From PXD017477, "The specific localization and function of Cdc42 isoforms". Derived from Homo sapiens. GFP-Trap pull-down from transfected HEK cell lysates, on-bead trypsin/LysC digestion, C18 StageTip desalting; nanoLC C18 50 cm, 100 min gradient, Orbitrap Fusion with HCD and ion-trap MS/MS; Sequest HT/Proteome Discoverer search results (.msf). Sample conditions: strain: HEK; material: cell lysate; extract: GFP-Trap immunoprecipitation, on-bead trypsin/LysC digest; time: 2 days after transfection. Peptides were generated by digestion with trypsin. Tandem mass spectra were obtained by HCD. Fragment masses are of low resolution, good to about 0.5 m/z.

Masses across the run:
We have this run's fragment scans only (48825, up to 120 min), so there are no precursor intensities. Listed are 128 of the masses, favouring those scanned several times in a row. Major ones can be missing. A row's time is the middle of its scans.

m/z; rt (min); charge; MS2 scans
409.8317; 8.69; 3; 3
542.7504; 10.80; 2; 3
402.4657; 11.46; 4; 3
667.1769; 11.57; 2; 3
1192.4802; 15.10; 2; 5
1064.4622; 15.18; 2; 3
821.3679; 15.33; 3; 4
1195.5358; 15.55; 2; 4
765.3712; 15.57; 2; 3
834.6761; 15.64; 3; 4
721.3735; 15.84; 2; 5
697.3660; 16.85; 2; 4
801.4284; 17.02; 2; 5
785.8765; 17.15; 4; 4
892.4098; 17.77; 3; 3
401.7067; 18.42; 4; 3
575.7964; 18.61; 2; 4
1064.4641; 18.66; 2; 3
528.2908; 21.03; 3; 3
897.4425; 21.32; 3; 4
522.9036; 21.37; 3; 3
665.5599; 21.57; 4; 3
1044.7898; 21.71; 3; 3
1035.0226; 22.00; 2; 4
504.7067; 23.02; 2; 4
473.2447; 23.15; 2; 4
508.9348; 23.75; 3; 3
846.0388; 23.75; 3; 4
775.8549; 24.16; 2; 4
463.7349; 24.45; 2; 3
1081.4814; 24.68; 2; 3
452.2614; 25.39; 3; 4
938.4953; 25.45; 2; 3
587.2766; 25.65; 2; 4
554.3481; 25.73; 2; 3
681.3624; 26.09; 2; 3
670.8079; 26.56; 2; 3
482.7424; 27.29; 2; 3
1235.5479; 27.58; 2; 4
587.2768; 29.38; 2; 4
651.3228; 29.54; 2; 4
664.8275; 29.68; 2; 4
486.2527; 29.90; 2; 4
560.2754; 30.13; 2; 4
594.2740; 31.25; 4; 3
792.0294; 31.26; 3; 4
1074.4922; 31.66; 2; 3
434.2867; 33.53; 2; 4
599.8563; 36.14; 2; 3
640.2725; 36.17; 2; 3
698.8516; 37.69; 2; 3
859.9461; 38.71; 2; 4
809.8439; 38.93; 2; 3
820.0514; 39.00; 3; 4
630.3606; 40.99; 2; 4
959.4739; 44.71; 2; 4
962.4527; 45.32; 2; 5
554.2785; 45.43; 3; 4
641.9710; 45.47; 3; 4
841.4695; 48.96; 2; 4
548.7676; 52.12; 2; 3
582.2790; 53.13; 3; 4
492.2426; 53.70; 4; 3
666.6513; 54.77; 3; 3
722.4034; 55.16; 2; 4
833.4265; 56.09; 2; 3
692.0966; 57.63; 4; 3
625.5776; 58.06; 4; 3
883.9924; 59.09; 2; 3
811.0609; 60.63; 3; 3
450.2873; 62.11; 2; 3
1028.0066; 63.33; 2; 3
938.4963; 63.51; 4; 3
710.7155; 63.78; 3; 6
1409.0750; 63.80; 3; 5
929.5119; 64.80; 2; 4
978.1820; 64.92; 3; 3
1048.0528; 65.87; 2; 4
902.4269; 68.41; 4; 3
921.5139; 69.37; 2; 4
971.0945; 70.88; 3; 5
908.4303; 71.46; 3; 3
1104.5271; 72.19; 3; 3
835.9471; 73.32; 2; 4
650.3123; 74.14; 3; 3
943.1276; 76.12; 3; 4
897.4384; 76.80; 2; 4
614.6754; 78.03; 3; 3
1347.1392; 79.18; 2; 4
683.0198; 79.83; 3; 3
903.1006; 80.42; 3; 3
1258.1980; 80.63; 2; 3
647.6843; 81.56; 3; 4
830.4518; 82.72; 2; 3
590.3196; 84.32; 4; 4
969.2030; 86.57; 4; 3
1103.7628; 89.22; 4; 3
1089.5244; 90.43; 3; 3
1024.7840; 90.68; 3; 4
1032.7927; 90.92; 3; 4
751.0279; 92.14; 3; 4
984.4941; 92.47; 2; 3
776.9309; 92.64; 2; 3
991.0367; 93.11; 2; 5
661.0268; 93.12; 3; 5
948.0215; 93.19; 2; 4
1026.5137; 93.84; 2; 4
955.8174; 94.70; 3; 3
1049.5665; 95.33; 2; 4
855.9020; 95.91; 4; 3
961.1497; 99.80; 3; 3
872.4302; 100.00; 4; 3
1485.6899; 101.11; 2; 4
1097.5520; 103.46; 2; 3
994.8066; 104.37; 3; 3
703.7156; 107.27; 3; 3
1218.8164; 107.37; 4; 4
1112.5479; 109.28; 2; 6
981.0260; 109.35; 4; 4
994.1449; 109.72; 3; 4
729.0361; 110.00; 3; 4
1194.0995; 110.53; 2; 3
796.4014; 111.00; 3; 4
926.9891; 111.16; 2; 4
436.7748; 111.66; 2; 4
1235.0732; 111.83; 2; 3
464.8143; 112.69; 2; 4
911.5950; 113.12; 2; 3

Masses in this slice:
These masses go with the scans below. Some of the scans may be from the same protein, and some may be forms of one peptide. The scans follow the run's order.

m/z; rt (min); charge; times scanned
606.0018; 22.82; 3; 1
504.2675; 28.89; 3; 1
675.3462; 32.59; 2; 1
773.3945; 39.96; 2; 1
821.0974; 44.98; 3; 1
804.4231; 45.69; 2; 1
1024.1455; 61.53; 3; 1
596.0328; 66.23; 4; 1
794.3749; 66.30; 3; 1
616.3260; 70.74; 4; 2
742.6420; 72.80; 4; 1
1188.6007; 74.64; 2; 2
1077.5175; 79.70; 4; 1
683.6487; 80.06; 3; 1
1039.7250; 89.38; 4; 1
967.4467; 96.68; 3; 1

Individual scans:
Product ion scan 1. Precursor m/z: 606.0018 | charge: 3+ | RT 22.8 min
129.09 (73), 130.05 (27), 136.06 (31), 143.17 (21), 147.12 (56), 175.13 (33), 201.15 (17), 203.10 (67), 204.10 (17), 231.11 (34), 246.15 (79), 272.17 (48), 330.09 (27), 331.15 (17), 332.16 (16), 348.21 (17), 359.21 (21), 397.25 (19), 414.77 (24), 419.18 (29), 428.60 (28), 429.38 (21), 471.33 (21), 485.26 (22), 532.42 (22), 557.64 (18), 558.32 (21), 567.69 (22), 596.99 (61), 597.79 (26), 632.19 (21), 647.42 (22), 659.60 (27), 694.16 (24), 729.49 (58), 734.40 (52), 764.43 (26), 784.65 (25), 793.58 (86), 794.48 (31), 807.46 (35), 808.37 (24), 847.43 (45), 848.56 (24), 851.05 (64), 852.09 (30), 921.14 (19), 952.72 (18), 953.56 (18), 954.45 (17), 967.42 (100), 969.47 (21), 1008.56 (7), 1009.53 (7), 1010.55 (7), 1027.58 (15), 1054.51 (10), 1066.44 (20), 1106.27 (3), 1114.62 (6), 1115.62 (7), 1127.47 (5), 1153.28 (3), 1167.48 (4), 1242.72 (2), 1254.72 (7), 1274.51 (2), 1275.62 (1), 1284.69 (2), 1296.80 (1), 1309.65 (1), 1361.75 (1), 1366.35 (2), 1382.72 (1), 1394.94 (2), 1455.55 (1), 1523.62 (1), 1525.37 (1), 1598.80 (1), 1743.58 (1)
Sequence: TEQAGR(me2)NALLSDISKGK [0.85]
Source protein: WAS/WASL-interacting protein family member 1 (WIPF1, O43516)
Peaks accounted for: 793.58 [y15++]; 129.09 [y1-H2O]; 203.10 [a2]; 729.49 [y14++]; 147.12 [y1]; 734.40 [y7]; 847.43 [y8]; 231.11 [b2]; 419.18 [y4]; 428.60 [b8++]; 784.65 [y15-H2O++]; 694.16 [y13++]; 848.56 [y8 iso1]; 485.26 [b9++]; 532.42 [y5]; 647.42 [y6]; 969.47 [b9]; 359.21 [b3]; 557.64 [b16+++]; 204.10 [y2]; 1284.69 [b12]

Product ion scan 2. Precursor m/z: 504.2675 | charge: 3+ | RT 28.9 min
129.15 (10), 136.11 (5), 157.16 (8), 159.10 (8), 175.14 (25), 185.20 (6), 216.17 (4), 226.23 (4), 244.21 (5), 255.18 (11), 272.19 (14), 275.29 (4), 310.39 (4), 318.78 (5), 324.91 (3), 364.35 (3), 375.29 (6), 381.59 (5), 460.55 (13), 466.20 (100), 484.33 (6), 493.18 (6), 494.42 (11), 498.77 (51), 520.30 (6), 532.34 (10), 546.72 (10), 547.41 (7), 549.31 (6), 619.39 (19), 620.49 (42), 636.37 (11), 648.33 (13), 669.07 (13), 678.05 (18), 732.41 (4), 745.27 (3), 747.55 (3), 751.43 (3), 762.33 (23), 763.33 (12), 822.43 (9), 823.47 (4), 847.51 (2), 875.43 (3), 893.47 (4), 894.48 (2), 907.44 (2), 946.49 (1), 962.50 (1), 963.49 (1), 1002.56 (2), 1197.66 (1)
Sequence: DRFTQNLSAFRR [0.99]
Source protein: Exportin-7 (XPO7, Q9UIA9)
Peaks accounted for: 466.20 [y11+++]; 620.49 [y10++]; 175.14 [y1]; 762.33 [b6]; 619.39 [y5-NH3]; 272.19 [b2]; 669.07 [b11++]; 648.33 [b5]; 763.33 [b6 iso1]; 636.37 [y5]; 255.18 [b2-NH3]; 546.72 [y9++]; 532.34 [y4-NH3]; 157.16 [y1-H2O]; 549.31 [y4]; 520.30 [b4]; 375.29 [y6++]; 244.21 [a2]; 318.78 [y5++]; 732.41 [y6-NH3]; 275.29 [y4++]; 875.43 [b7]; 962.50 [b8]

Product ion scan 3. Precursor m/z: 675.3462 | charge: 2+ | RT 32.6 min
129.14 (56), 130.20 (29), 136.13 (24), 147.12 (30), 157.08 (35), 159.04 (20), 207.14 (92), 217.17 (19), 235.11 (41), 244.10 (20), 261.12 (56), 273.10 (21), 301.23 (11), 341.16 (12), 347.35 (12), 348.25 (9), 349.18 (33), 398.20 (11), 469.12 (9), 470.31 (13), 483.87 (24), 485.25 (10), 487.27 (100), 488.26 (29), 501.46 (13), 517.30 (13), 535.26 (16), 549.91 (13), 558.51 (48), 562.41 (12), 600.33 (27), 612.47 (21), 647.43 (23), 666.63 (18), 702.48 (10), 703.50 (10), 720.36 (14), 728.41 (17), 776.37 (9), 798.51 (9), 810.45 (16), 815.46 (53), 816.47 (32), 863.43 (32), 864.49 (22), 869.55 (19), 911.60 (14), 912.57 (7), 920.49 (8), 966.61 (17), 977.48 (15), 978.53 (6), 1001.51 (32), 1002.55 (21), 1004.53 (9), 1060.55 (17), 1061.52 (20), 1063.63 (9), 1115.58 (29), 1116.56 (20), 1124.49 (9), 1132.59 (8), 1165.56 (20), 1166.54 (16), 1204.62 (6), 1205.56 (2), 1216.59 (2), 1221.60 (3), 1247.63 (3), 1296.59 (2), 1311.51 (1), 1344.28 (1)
Sequence: SFNWSKLPENK [0.99]
Source protein: Disheveled-associated activator of morphogenesis 1 (DAAM1, Q9Y4D1)
Peaks accounted for: 487.27 [y4]; 207.14 [a2]; 261.12 [y2]; 129.14 [y1-H2O]; 815.46 [y7]; 558.51 [y9++]; 235.11 [b2]; 349.18 [b3]; 863.43 [b7]; 816.47 [y7 iso1]; 1001.51 [y8]; 147.12 [y1]; 1115.58 [y9]; 488.26 [y4 iso1]; 600.33 [y5]; 864.49 [b7 iso1]; 1002.55 [y8 iso1]; 244.10 [y2-NH3]; 1116.56 [y9 iso1]; 1061.52 [a9]; 159.04 [immonium W]; 217.17 [b2-H2O]; 666.63 [parent-H2O++]; 728.41 [y6]; 535.26 [b4]; 501.46 [y8++]; 470.31 [y4-NH3]; 517.30 [b4-H2O]

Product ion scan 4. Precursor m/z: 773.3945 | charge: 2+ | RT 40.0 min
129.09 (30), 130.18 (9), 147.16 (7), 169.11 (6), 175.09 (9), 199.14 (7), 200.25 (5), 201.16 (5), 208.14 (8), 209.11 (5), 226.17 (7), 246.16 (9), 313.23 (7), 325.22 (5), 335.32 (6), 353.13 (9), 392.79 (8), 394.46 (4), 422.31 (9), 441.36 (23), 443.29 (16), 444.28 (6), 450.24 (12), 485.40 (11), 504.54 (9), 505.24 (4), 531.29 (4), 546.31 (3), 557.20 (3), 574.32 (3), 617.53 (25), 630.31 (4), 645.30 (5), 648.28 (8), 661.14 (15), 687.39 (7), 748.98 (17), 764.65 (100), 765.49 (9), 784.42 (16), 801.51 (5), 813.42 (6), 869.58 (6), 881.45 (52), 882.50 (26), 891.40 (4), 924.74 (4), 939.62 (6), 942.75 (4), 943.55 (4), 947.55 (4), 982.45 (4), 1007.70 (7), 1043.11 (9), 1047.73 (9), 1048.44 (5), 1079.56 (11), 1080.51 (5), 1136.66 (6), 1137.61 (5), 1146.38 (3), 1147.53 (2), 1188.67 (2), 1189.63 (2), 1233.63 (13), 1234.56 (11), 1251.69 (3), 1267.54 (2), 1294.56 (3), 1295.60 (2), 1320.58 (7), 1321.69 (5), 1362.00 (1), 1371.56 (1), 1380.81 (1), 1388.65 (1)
Sequence: QPSPGPTPPPFPGNR [0.99]
Source protein: WAS/WASL-interacting protein family member 1 (WIPF1, O43516)
Peaks accounted for: 764.65 [parent-H2O++]; 881.45 [y8]; 882.50 [y8 iso1]; 617.53 [y12++]; 441.36 [y8++]; 443.29 [y4]; 784.42 [y7]; 661.14 [y13++]; 1233.63 [y12]; 450.24 [b5-NH3]; 1079.56 [y10]; 1234.56 [y12 iso1]; 175.09 [y1]; 208.14 [b2-H2O]; 392.79 [y7++]; 648.28 [b7-NH3]; 687.39 [y6]; 1320.58 [y13]; 226.17 [b2]; 313.23 [b3]; 444.28 [y4 iso1]; 1136.66 [y11]; 1080.51 [y10 iso1]; 1137.61 [y11 iso1]; 1321.69 [y13 iso1]; 982.45 [y9]; 546.31 [b6-H2O]; 1371.56 [b14]

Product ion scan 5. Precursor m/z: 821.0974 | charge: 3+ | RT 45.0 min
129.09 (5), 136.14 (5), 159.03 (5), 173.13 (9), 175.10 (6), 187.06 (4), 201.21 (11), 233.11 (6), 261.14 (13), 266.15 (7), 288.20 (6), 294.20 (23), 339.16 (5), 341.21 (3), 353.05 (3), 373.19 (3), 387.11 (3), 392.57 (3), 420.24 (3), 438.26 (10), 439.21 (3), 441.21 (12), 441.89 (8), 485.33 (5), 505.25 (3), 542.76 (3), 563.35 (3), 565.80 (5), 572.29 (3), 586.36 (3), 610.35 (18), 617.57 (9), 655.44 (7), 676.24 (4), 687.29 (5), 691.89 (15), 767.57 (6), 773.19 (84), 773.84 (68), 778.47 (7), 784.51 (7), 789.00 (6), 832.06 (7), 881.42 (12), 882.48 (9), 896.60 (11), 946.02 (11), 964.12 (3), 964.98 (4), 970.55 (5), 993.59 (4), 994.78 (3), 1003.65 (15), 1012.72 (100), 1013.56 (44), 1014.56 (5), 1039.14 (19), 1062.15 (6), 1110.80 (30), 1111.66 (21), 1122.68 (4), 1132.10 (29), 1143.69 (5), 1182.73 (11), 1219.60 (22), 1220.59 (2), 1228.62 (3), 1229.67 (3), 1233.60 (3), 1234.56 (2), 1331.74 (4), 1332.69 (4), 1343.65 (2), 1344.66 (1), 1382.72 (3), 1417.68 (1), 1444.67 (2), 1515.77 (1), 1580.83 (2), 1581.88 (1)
Against scan 4, the neutral mass is about 915.50 Da heavier. Shared peaks include that scan's y1, y6, y7, y8, y8++, y12 and y12++. Shifted by that mass: that scan's b3 to 1228.62 (b13 here).
Sequence: GSPPVPGGPR(me)QPSPGPTPPPFPGNR [0.80]
Source protein: WAS/WASL-interacting protein family member 1 (WIPF1, O43516), if the peptide is right
Peaks accounted for: 1012.72 [y20++]; 773.84 [y15++]; 1110.80 [y22++]; 1003.65 [y20-H2O++]; 691.89 [b15++]; 441.21 [y8++]; 881.42 [y8]; 438.26 [b5]; 617.57 [y12++]; 882.48 [y8 iso1]; 784.51 [y7]; 1062.15 [y21++]; 175.10 [y1]; 687.29 [y6]; 339.16 [b4]; 420.24 [b5-H2O]; 964.12 [y19++]; 572.29 [y5-H2O]; 439.21 [b5 iso1]; 1233.60 [y12]; 1228.62 [b13]; 1382.72 [b15]; 1234.56 [y12 iso1]; 1580.83 [b17]; 1417.68 [y14]; 1581.88 [b17 iso1]

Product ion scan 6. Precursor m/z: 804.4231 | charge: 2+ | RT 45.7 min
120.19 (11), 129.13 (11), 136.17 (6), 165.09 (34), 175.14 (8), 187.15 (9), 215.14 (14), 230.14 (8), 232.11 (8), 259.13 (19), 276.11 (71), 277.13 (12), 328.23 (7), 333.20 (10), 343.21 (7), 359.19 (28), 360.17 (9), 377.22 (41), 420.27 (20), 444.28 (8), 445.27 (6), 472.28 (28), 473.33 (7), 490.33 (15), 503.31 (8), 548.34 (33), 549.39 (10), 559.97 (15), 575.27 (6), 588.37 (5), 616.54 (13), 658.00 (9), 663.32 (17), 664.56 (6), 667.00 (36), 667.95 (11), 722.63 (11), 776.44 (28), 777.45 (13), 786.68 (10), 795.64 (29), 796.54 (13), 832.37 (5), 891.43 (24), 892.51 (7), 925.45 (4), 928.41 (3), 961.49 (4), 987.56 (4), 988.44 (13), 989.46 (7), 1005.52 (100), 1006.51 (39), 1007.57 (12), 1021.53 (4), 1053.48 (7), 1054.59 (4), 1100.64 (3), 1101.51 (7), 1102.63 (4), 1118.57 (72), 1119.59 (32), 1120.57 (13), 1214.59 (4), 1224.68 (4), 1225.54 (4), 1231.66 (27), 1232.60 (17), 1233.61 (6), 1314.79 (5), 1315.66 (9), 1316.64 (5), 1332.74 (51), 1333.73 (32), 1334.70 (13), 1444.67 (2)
Sequence: FQTLINDLDKSTGR [0.99]
Source protein: Disheveled-associated activator of morphogenesis 1 (DAAM1, Q9Y4D1)
Peaks accounted for: 1005.52 [y9]; 1118.57 [y10]; 276.11 [b2]; 1332.74 [y12]; 377.22 [b3]; 1006.51 [y9 iso1]; 667.00 [y12++]; 548.34 [y5]; 1119.59 [y10 iso1]; 1333.73 [y12 iso1]; 795.64 [parent-H2O++]; 359.19 [b3-H2O]; 472.28 [b4-H2O]; 776.44 [y7]; 1231.66 [y11]; 891.43 [y8]; 420.27 [y4]; 259.13 [b2-NH3]; 1232.60 [y11 iso1]; 663.32 [y6]; 559.97 [y10++]; 490.33 [b4]; 215.14 [y2-NH3]; 616.54 [y11++]; 988.44 [y9-NH3]; 777.45 [y7 iso1]; 549.39 [y5 iso1]; 333.20 [y3]; 1315.66 [y12-NH3]; 658.00 [y12-H2O++]; 503.31 [y9++]; 175.14 [y1]; 232.11 [y2]; 892.51 [y8 iso1]; 1101.51 [y10-NH3]; 989.46 [y9-NH3 iso1]; 575.27 [a5]; 1314.79 [y12-H2O]; 832.37 [b7]; 1316.64 [y12-NH3 iso1]; 987.56 [y9-H2O]; 1214.59 [y11-NH3]; 1102.63 [y10-NH3 iso1]; 928.41 [b8-NH3]; 1100.64 [y10-H2O]

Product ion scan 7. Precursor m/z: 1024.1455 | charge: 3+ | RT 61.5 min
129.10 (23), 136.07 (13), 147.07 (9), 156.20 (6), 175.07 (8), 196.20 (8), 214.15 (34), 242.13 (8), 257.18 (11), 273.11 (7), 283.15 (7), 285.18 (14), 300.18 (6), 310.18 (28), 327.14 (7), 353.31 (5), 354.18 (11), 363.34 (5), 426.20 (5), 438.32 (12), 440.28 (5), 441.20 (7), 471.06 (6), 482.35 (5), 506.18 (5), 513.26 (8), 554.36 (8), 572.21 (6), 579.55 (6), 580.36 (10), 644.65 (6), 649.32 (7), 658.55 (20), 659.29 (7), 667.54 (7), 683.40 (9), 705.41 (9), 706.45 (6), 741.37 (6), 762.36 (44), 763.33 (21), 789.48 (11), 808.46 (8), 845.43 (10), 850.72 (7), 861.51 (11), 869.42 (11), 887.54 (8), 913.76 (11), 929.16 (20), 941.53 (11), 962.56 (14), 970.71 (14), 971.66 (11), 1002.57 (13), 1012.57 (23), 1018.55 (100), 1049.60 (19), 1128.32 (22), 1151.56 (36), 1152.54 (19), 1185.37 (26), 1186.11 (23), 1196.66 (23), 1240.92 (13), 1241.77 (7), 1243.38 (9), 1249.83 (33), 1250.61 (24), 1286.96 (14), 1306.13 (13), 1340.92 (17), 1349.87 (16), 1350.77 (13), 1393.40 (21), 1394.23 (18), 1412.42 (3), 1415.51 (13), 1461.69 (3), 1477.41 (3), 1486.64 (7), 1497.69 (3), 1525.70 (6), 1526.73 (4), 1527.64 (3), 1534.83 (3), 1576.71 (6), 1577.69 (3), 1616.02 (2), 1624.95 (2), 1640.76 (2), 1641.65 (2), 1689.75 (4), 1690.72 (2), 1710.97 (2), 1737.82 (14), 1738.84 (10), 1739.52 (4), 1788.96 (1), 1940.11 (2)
Sequence: QLKESGYCTGHEPDSLEFSTVGGWVSTR [0.90]
Source protein: Alkyldihydroxyacetonephosphate synthase, peroxisomal (AGPS, O00116)
Peaks accounted for: 1018.55 [parent-H2O+++]; 762.36 [y7]; 214.15 [a2]; 1196.66 [y11]; 929.16 [b17-H2O++]; 1049.60 [y10]; 1286.96 [y24++]; 962.56 [y9]; 1737.82 [y16]; 1002.57 [y18++ or b18-H2O++]; 136.07 [immonium Y]; 1415.51 [y26++]; 861.51 [y8]; 869.42 [y16++]; 789.48 [b7-NH3 or b22+++]; 1738.84 [y16 iso1]; 705.41 [y6]; 1243.38 [y23++]; 242.13 [b2]; 175.07 [y1]; 667.54 [b12++]; 1525.70 [y14]; 363.34 [y3]; 1526.73 [y14 iso1]; 1640.76 [y15]; 1641.65 [y15 iso1]

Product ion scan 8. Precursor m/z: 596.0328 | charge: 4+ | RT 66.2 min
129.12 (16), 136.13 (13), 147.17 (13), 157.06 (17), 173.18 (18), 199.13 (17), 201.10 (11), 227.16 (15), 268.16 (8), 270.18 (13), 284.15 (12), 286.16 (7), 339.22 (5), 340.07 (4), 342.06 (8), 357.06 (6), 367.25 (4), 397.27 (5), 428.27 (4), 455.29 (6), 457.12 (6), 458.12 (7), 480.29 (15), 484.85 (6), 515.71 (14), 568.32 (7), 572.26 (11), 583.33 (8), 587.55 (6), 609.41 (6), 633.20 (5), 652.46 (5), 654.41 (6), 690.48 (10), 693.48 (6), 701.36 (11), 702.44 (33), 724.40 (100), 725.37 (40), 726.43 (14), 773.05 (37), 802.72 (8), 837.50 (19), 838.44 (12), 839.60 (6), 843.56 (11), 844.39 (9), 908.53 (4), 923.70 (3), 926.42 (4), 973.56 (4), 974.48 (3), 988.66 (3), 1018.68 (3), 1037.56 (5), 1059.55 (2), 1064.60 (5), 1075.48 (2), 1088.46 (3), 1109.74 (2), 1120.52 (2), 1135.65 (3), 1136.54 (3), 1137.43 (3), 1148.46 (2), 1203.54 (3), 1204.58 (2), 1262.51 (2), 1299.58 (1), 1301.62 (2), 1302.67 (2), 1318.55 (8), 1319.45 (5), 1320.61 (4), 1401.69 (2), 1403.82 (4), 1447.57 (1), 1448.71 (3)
Sequence: RIPLEDIPEDDDECSAWLHK [0.90]
Source protein: 1-acyl-sn-glycerol-3-phosphate acyltransferase delta (AGPAT4, Q9NRZ5)
Peaks accounted for: 724.40 [b6 or y12++]; 773.05 [y13++]; 837.50 [b7]; 199.13 [y3++]; 129.12 [a1 or y1-H2O]; 480.29 [b4]; 515.71 [y13+++]; 147.17 [y1]; 270.18 [b2]; 284.15 [y2]; 838.44 [b7 iso1]; 844.39 [y7]; 1318.55 [y11]; 583.33 [y4]; 609.41 [b5]; 654.41 [y5]; 397.27 [y3]; 1319.45 [y11 iso1]; 339.22 [a3]; 367.25 [b3]; 973.56 [y8]; 1088.46 [y9]; 974.48 [y8 iso1]; 1203.54 [y10]; 1204.58 [y10 iso1]; 1447.57 [y12]

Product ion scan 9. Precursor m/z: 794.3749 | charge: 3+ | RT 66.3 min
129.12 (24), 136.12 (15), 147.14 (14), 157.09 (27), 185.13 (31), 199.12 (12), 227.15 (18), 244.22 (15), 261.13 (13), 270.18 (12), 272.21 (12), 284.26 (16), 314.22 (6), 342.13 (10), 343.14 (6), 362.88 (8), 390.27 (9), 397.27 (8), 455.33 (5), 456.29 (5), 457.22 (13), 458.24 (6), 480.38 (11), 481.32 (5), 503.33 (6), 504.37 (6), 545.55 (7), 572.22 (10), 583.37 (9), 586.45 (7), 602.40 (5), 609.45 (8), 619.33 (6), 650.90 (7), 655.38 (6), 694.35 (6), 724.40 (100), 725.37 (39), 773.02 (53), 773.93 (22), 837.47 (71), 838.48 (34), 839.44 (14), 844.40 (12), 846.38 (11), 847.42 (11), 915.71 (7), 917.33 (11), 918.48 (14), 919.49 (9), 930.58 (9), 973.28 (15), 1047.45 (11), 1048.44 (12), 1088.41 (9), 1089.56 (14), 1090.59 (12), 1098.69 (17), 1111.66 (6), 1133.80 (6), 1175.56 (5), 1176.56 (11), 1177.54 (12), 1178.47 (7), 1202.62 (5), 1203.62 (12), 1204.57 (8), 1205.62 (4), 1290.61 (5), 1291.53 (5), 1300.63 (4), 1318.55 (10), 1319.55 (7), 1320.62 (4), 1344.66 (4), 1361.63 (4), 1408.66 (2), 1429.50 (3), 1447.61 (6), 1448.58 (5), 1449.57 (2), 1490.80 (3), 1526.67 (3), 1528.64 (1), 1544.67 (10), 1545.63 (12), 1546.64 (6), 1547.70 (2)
Same neutral mass as scan 8, at another charge and at about the same time. Shared peaks include scan 8's y3++, y4, y7, y9, y10, y11, y12 and y13++.
Sequence: RIPLEDIPEDDDECSAWLHK [0.90]
Source protein: 1-acyl-sn-glycerol-3-phosphate acyltransferase delta (AGPAT4, Q9NRZ5)
Peaks accounted for: 724.40 [b6 or y12++]; 837.47 [b7]; 773.02 [y13++]; 838.48 [b7 iso1]; 129.12 [a1 or y1-H2O]; 284.26 [y2]; 147.14 [y1]; 199.12 [y3++]; 270.18 [b2]; 1203.62 [y10]; 844.40 [y7]; 1047.45 [y18-H2O++]; 480.38 [b4]; 1318.55 [y11]; 1544.67 [y13]; 1088.41 [y9]; 583.37 [y4]; 1204.57 [y10 iso1]; 609.45 [b5]; 362.88 [b6++]; 397.27 [y3]; 1319.55 [y11 iso1]; 650.90 [y11-H2O++]; 1447.61 [y12]; 602.40 [y10++]; 1448.58 [y12 iso1]; 1526.67 [y13-H2O]; 1408.66 [b12]

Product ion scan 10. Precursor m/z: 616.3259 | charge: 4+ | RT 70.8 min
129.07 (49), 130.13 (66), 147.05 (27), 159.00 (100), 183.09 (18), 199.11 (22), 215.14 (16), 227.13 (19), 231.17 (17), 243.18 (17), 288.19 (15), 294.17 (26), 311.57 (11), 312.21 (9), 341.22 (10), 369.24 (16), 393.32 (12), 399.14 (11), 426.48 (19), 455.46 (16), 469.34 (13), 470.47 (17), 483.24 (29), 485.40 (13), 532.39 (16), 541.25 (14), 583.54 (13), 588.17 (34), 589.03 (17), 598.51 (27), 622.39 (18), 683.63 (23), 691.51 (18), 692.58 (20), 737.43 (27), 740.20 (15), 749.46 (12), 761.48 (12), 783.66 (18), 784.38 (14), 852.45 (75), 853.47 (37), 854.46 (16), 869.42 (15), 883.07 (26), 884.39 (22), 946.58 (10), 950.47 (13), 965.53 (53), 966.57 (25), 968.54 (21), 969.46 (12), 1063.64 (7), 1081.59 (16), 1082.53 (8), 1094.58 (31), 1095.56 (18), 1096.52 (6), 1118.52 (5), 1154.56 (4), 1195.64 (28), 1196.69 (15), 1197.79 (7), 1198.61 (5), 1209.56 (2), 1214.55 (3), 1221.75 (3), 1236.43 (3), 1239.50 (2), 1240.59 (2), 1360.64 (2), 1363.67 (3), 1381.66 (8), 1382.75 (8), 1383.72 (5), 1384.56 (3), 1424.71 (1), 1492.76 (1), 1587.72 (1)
Sequence: LPENKLEGTVWTEIDDTKVFK [0.98]
Source protein: Disheveled-associated activator of morphogenesis 1 (DAAM1, Q9Y4D1)
Peaks accounted for: 159.00 [immonium W]; 852.45 [y7]; 130.13 [y1-NH3]; 965.53 [y8]; 129.07 [y1-H2O]; 853.47 [y7 iso1]; 1094.58 [y9]; 1195.64 [y10]; 147.05 [y1]; 598.51 [y10++]; 737.43 [y6]; 294.17 [y2]; 966.57 [y8 iso1]; 884.39 [y15++]; 1095.56 [y9 iso1]; 622.39 [y5]; 691.51 [y11++]; 183.09 [a2]; 369.24 [y6++]; 1081.59 [b10]; 532.39 [b10-H2O++]; 1196.69 [y10 iso1]; 541.25 [b10++ or y14-H2O+++]; 393.32 [y3]; 749.46 [b13++]; 312.21 [a3]; 1381.66 [y11]; 1382.75 [y11 iso1]; 1082.53 [b10 iso1]; 1063.64 [b10-H2O]; 1363.67 [y11-H2O]

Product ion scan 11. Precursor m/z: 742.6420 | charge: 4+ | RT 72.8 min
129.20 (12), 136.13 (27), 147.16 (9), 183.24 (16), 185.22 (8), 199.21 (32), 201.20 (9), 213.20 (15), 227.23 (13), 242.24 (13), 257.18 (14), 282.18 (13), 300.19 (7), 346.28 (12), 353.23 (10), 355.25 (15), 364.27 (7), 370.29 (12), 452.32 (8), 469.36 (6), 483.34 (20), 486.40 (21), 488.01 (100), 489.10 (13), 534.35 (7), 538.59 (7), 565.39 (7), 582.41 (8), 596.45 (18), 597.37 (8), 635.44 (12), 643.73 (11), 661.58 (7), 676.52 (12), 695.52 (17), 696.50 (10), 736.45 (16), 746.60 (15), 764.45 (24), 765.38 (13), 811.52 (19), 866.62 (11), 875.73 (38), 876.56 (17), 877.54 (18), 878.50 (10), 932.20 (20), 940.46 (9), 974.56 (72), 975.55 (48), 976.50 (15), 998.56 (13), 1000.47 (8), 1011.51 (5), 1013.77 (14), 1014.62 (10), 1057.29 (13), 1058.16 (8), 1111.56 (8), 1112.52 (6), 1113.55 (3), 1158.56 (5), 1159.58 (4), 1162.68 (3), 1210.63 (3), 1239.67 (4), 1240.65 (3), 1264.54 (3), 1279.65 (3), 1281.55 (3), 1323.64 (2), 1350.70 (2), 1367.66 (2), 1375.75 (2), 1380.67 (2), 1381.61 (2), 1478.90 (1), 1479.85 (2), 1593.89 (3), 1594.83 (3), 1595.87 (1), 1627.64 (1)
Sequence: IIQQIVIQNDKGQDPDSTPLENFNIK [0.99]
Source protein: Disheveled-associated activator of morphogenesis 1 (DAAM1, Q9Y4D1)
Peaks accounted for: 488.01 [y8++]; 974.56 [y8]; 975.55 [y8 iso1]; 199.21 [a2]; 764.45 [y6]; 483.34 [b4]; 596.45 [b5]; 877.54 [y7]; 695.52 [b6]; 736.45 [y13-H2O++]; 355.25 [b3]; 765.38 [y6 iso1]; 242.24 [y2-H2O or b4++]; 227.23 [b2]; 129.20 [y1-H2O]; 635.44 [y5]; 878.50 [y7 iso1]; 147.16 [y1]; 597.37 [b5 iso1]; 538.59 [y9++]; 1162.68 [y10]; 1593.89 [b14]; 1594.83 [b14 iso1]; 1350.70 [b12]; 1478.90 [b13]

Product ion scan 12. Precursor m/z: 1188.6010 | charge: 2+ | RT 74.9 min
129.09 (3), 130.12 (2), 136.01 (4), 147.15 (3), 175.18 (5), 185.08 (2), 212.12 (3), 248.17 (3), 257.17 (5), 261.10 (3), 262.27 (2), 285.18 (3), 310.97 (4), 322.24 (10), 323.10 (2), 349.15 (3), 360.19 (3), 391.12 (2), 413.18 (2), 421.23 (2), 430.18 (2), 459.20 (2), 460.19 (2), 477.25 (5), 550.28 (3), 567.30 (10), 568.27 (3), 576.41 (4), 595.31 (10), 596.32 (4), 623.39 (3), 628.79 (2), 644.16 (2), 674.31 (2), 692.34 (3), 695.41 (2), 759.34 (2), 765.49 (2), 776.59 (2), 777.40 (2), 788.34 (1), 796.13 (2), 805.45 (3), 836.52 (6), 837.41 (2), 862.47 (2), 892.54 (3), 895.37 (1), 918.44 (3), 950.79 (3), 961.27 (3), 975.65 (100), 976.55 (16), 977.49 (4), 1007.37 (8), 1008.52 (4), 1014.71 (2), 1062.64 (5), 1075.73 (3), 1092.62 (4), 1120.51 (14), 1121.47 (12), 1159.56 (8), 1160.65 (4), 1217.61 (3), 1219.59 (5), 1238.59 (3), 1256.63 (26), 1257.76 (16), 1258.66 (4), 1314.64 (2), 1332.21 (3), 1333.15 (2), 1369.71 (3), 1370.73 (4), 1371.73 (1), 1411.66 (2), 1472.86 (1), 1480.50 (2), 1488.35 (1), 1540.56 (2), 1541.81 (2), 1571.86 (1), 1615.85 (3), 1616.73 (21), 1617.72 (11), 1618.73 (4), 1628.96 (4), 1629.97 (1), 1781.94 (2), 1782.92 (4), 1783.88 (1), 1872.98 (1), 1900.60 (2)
Sequence: FYFHPISDLPPPEPYVQTTK [0.99]
Source protein: WAS/WASL-interacting protein family member 1 (WIPF1, O43516)
Peaks accounted for: 1256.63 [y11]; 1257.76 [y11 iso1]; 1120.51 [b9]; 1121.47 [b9 iso1]; 595.31 [b4]; 567.30 [a4]; 1159.56 [y10]; 1007.37 [b8]; 836.52 [y7]; 1062.64 [y9]; 477.25 [y4]; 576.41 [y5]; 1160.65 [y10 iso1]; 1008.52 [b8 iso1]; 136.01 [immonium Y]; 596.32 [b4 iso1]; 1782.92 [b15-H2O]; 1092.62 [a9]; 310.97 [b2]; 1369.71 [y12]; 892.54 [b7]; 248.17 [y2]; 349.15 [y3]; 1217.61 [b10]; 147.15 [y1]; 129.09 [y1-H2O]; 692.34 [b5]; 805.45 [b6]; 1238.59 [y11-H2O]; 430.18 [a3]; 459.20 [y4-H2O]; 837.41 [y7 iso1]; 1781.94 [y16]; 1314.64 [b11]; 1411.66 [b12]; 1783.88 [b15-H2O iso1]

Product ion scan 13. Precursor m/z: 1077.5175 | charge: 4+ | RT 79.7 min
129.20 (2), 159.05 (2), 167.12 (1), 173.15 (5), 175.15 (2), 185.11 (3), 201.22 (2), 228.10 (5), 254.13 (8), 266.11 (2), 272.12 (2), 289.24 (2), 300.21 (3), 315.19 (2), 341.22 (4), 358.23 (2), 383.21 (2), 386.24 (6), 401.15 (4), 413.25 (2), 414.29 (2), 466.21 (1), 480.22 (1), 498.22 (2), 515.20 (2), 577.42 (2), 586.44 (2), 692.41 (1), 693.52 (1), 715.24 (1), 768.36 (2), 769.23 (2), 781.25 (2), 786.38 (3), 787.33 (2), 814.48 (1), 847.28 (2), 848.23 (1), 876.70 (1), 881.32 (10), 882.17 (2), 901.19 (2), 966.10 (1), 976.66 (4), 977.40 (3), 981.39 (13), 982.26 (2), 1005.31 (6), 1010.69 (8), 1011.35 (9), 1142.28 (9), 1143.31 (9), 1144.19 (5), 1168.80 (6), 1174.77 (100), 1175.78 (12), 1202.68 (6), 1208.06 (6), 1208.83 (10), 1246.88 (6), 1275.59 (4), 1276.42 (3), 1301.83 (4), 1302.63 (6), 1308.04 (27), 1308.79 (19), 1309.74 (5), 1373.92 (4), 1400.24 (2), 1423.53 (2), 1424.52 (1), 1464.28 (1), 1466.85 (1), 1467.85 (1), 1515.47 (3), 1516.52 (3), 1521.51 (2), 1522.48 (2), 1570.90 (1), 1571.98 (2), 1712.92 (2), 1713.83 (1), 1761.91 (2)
Sequence: ASLNPSDTPPSVVNEDFLHDLKETN(deam)ISYSQEADDRVFR [0.45]; or ASLNPSDTPPSVVNEDFLHDLKETNISYSQ(deam)EADDRVFR [0.25]; or ASLNPSDTPPSVVN(deam)EDFLHDLKETNISYSQEADDRVFR [0.10]
Source protein: Alkyldihydroxyacetonephosphate synthase, peroxisomal (AGPS, O00116), if the peptide is right
Peaks accounted for, taking the likeliest candidate: 1174.77 [y30+++]; 1308.04 [y34+++]; 1142.28 [y29+++]; 1011.35 [b19++]; 254.13 [b3-H2O]; 386.24 [b4]; 1246.88 [y32+++]; 786.38 [b8]; 1712.92 [y29++]; 175.15 [y1]; 768.36 [b8-H2O]

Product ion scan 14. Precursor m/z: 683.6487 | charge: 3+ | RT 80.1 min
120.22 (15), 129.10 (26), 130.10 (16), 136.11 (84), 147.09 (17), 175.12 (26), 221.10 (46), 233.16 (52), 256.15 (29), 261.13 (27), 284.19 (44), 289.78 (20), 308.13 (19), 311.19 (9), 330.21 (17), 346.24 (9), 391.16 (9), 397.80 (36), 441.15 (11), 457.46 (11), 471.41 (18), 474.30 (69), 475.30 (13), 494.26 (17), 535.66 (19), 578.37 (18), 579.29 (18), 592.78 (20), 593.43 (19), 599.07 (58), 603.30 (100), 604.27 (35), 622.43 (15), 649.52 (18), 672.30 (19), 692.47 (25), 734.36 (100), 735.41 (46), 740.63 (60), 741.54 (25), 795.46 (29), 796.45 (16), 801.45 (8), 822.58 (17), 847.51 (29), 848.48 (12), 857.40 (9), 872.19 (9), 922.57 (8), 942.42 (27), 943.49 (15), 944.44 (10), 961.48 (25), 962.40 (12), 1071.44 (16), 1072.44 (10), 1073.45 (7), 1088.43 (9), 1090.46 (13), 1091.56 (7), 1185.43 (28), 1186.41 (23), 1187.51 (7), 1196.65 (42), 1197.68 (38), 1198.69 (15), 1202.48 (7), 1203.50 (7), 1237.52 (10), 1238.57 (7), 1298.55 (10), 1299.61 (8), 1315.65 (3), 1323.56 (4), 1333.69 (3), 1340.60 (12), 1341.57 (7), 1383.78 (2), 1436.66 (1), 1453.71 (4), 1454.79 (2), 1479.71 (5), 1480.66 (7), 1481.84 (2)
Sequence: QQAMHLCFENLMEGIER [0.90]
Source protein: Exportin-7 (XPO7, Q9UIA9)
Peaks accounted for: 603.30 [y5]; 734.36 [y6]; 474.30 [y4]; 735.41 [y6 iso1]; 604.27 [y5 iso1]; 847.51 [y7]; 942.42 [b8-NH3]; 175.12 [y1]; 129.10 [b2++]; 961.48 [y8]; 579.29 [b5-NH3]; 649.52 [b11-H2O++]; 471.41 [b8-H2O++]; 1071.44 [b9-NH3]; 120.22 [immonium F]; 943.49 [b8-NH3 iso1]; 1090.46 [y9]; 475.30 [y4 iso1]; 1340.60 [y11]; 962.40 [y8 iso1]; 848.48 [y7 iso1]; 441.15 [b4-H2O]; 1237.52 [y10]; 1072.44 [b9-NH3 iso1]; 1298.55 [b11-NH3]; 1088.43 [b9]; 311.19 [b3-NH3]; 1299.61 [b11-NH3 iso1]; 1202.48 [b10]; 1238.57 [y10 iso1]; 1091.56 [y9 iso1]; 1203.50 [b10 iso1]; 1341.57 [y11 iso1]; 1323.56 [y11-NH3]; 1453.71 [y12]; 1315.65 [b11]; 1454.79 [y12 iso1]; 1436.66 [y12-NH3]

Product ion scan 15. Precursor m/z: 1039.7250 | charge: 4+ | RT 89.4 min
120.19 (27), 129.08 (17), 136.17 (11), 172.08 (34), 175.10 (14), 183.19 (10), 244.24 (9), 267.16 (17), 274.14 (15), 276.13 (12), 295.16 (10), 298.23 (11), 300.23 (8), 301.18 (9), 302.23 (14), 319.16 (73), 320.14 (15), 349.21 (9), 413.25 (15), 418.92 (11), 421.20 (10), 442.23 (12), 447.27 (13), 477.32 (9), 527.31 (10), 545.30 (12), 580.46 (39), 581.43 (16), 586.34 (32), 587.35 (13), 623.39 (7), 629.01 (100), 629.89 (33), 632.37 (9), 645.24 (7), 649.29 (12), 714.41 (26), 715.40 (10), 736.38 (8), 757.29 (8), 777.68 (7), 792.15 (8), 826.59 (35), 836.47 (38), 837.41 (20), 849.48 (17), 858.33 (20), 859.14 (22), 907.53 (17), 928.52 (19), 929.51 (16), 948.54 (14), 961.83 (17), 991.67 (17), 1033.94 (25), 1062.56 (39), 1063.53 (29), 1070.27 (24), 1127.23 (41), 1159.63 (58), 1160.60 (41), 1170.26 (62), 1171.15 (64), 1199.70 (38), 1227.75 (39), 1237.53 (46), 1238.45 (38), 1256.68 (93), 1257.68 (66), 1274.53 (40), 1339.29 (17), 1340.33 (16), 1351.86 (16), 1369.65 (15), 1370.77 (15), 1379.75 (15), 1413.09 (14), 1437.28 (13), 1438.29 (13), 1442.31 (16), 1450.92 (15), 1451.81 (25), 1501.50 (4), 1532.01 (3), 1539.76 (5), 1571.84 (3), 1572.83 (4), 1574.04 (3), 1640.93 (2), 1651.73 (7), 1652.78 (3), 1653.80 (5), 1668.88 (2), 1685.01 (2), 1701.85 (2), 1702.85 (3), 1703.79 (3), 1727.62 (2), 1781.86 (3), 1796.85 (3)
Compared with scan 12, the neutral mass is about 1779.68 Da heavier. Shared peaks include scan 12's y3, y4, y7, y9, y10, y11 and y12.
Sequence: NGFQDSPCEDEWESRFYFHPISDLPPPEPYVQTTK [0.90]
Source protein: WAS/WASL-interacting protein family member 1 (WIPF1, O43516)
Peaks accounted for: 629.01 [y11++]; 1256.68 [y11]; 319.16 [b3]; 1257.68 [y11 iso1]; 1170.26 [y29+++]; 1159.63 [y10]; 1237.53 [y31+++]; 1160.60 [y10 iso1]; 1062.56 [y9]; 580.46 [y10++]; 836.47 [y7]; 172.08 [b2]; 1063.53 [y9 iso1]; 120.19 [immonium F]; 1033.94 [y18++]; 837.41 [y7 iso1]; 849.48 [b8]; 129.08 [y1-H2O]; 1450.92 [b24++]; 1369.65 [y12]; 1370.77 [y12 iso1]; 175.10 [y3++]; 948.54 [y8-NH3]; 302.23 [b3-NH3]; 447.27 [b4]; 545.30 [b5-NH3]; 649.29 [b6]; 136.17 [immonium Y]; 418.92 [y7++]; 349.21 [y3]; 477.32 [y4]; 301.18 [b3-H2O]; 1651.73 [b28-H2O++]; 1572.83 [y14 iso1]; 1571.84 [y14]; 1685.01 [y15]

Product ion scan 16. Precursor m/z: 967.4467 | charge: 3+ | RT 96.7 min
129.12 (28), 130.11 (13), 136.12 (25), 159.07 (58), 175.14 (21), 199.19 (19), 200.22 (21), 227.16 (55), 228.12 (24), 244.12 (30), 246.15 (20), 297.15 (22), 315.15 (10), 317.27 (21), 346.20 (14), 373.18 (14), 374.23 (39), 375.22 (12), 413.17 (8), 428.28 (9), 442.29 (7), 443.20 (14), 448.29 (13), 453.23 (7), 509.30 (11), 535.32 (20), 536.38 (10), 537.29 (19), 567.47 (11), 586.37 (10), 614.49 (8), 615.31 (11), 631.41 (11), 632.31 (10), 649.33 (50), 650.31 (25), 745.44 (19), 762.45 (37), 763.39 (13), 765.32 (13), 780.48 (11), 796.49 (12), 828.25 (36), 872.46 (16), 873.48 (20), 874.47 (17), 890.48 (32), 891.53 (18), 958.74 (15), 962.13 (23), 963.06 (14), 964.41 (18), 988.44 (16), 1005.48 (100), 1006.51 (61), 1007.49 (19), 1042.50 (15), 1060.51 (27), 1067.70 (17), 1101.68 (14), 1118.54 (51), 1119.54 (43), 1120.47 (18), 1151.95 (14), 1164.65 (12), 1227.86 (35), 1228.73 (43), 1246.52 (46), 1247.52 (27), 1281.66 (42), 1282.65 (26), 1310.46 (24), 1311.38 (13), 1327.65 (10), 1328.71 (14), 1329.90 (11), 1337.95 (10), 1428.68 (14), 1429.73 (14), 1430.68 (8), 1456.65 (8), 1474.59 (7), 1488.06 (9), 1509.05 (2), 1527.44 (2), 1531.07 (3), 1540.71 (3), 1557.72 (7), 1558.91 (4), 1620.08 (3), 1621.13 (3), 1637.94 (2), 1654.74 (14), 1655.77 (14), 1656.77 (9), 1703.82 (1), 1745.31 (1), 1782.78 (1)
Sequence: DQEENKGATSWPEFYIDQLNSMAAR [0.99]
Source protein: Disheveled-associated activator of morphogenesis 1 (DAAM1, Q9Y4D1)
Peaks accounted for: 1005.48 [y9]; 1006.51 [y9 iso1]; 159.07 [immonium W]; 227.16 [b2-NH3]; 1118.54 [y10]; 649.33 [y6]; 1246.52 [b11]; 1119.54 [y10 iso1]; 1281.66 [y11]; 762.45 [y7]; 828.25 [y14++]; 890.48 [y8]; 244.12 [b2]; 1060.51 [b10]; 1247.52 [b11 iso1]; 1282.65 [y11 iso1]; 136.12 [immonium Y]; 650.31 [y6 iso1]; 317.27 [y3]; 175.14 [y1]; 246.15 [y2]; 535.32 [y5]; 873.48 [y8-NH3]; 964.41 [y16++]; 891.53 [y8 iso1]; 988.44 [y9-NH3]; 872.46 [b8 or y8-H2O]; 1042.50 [b10-H2O]; 1428.68 [y12]; 1655.77 [y14 iso1]; 1429.73 [y12 iso1]; 373.18 [b3]; 1654.74 [y14]; 448.29 [y4]; 763.39 [y7 iso1]; 631.41 [y6-H2O]; 1557.72 [y13]; 1558.91 [y13 iso1]; 1540.71 [y13-NH3]; 1782.78 [b15]

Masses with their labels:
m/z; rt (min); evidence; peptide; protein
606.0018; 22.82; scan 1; TEQAGR(me2)NALLSDISKGK; WIPF1
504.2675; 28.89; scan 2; DRFTQNLSAFRR; XPO7
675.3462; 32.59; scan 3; SFNWSKLPENK; DAAM1
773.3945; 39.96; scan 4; QPSPGPTPPPFPGNR; WIPF1
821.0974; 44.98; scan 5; GSPPVPGGPR(me)QPSPGPTPPPFPGNR (uncertain); WIPF1, if the peptide is right
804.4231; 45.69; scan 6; FQTLINDLDKSTGR; DAAM1
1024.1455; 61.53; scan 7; QLKESGYCTGHEPDSLEFSTVGGWVSTR; AGPS
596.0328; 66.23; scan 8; RIPLEDIPEDDDECSAWLHK; AGPAT4
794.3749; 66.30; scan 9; RIPLEDIPEDDDECSAWLHK; AGPAT4
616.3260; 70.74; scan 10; LPENKLEGTVWTEIDDTKVFK; DAAM1
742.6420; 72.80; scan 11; IIQQIVIQNDKGQDPDSTPLENFNIK; DAAM1
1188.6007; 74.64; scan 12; FYFHPISDLPPPEPYVQTTK; WIPF1
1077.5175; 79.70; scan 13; ASLNPSDTPPSVVNEDFLHDLKETN(deam)ISYSQEADDRVFR (only a guess); AGPS, if the peptide is right
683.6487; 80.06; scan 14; QQAMHLCFENLMEGIER; XPO7
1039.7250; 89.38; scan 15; NGFQDSPCEDEWESRFYFHPISDLPPPEPYVQTTK; WIPF1
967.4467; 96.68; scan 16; DQEENKGATSWPEFYIDQLNSMAAR; DAAM1

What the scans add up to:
- Scans 1, 4, 12 and 15: 4 peptides of WAS/WASL-interacting protein family member 1 (WIPF1, O43516). These scans cover residues 28-44, 212-226 and 439-473 of its 503 residues. Scan 5 may belong here too.
- Scans 2 and 14: 2 peptides of Exportin-7 (XPO7, Q9UIA9). These scans cover residues 1032-1048 and 1056-1067 of its 1087 residues.
- Scans 3, 6, 10, 11 and 16: 5 peptides of Disheveled-associated activator of morphogenesis 1 (DAAM1, Q9Y4D1). These scans cover residues 92-116, 257-270, 408-433 and 612-638 of its 1078 residues.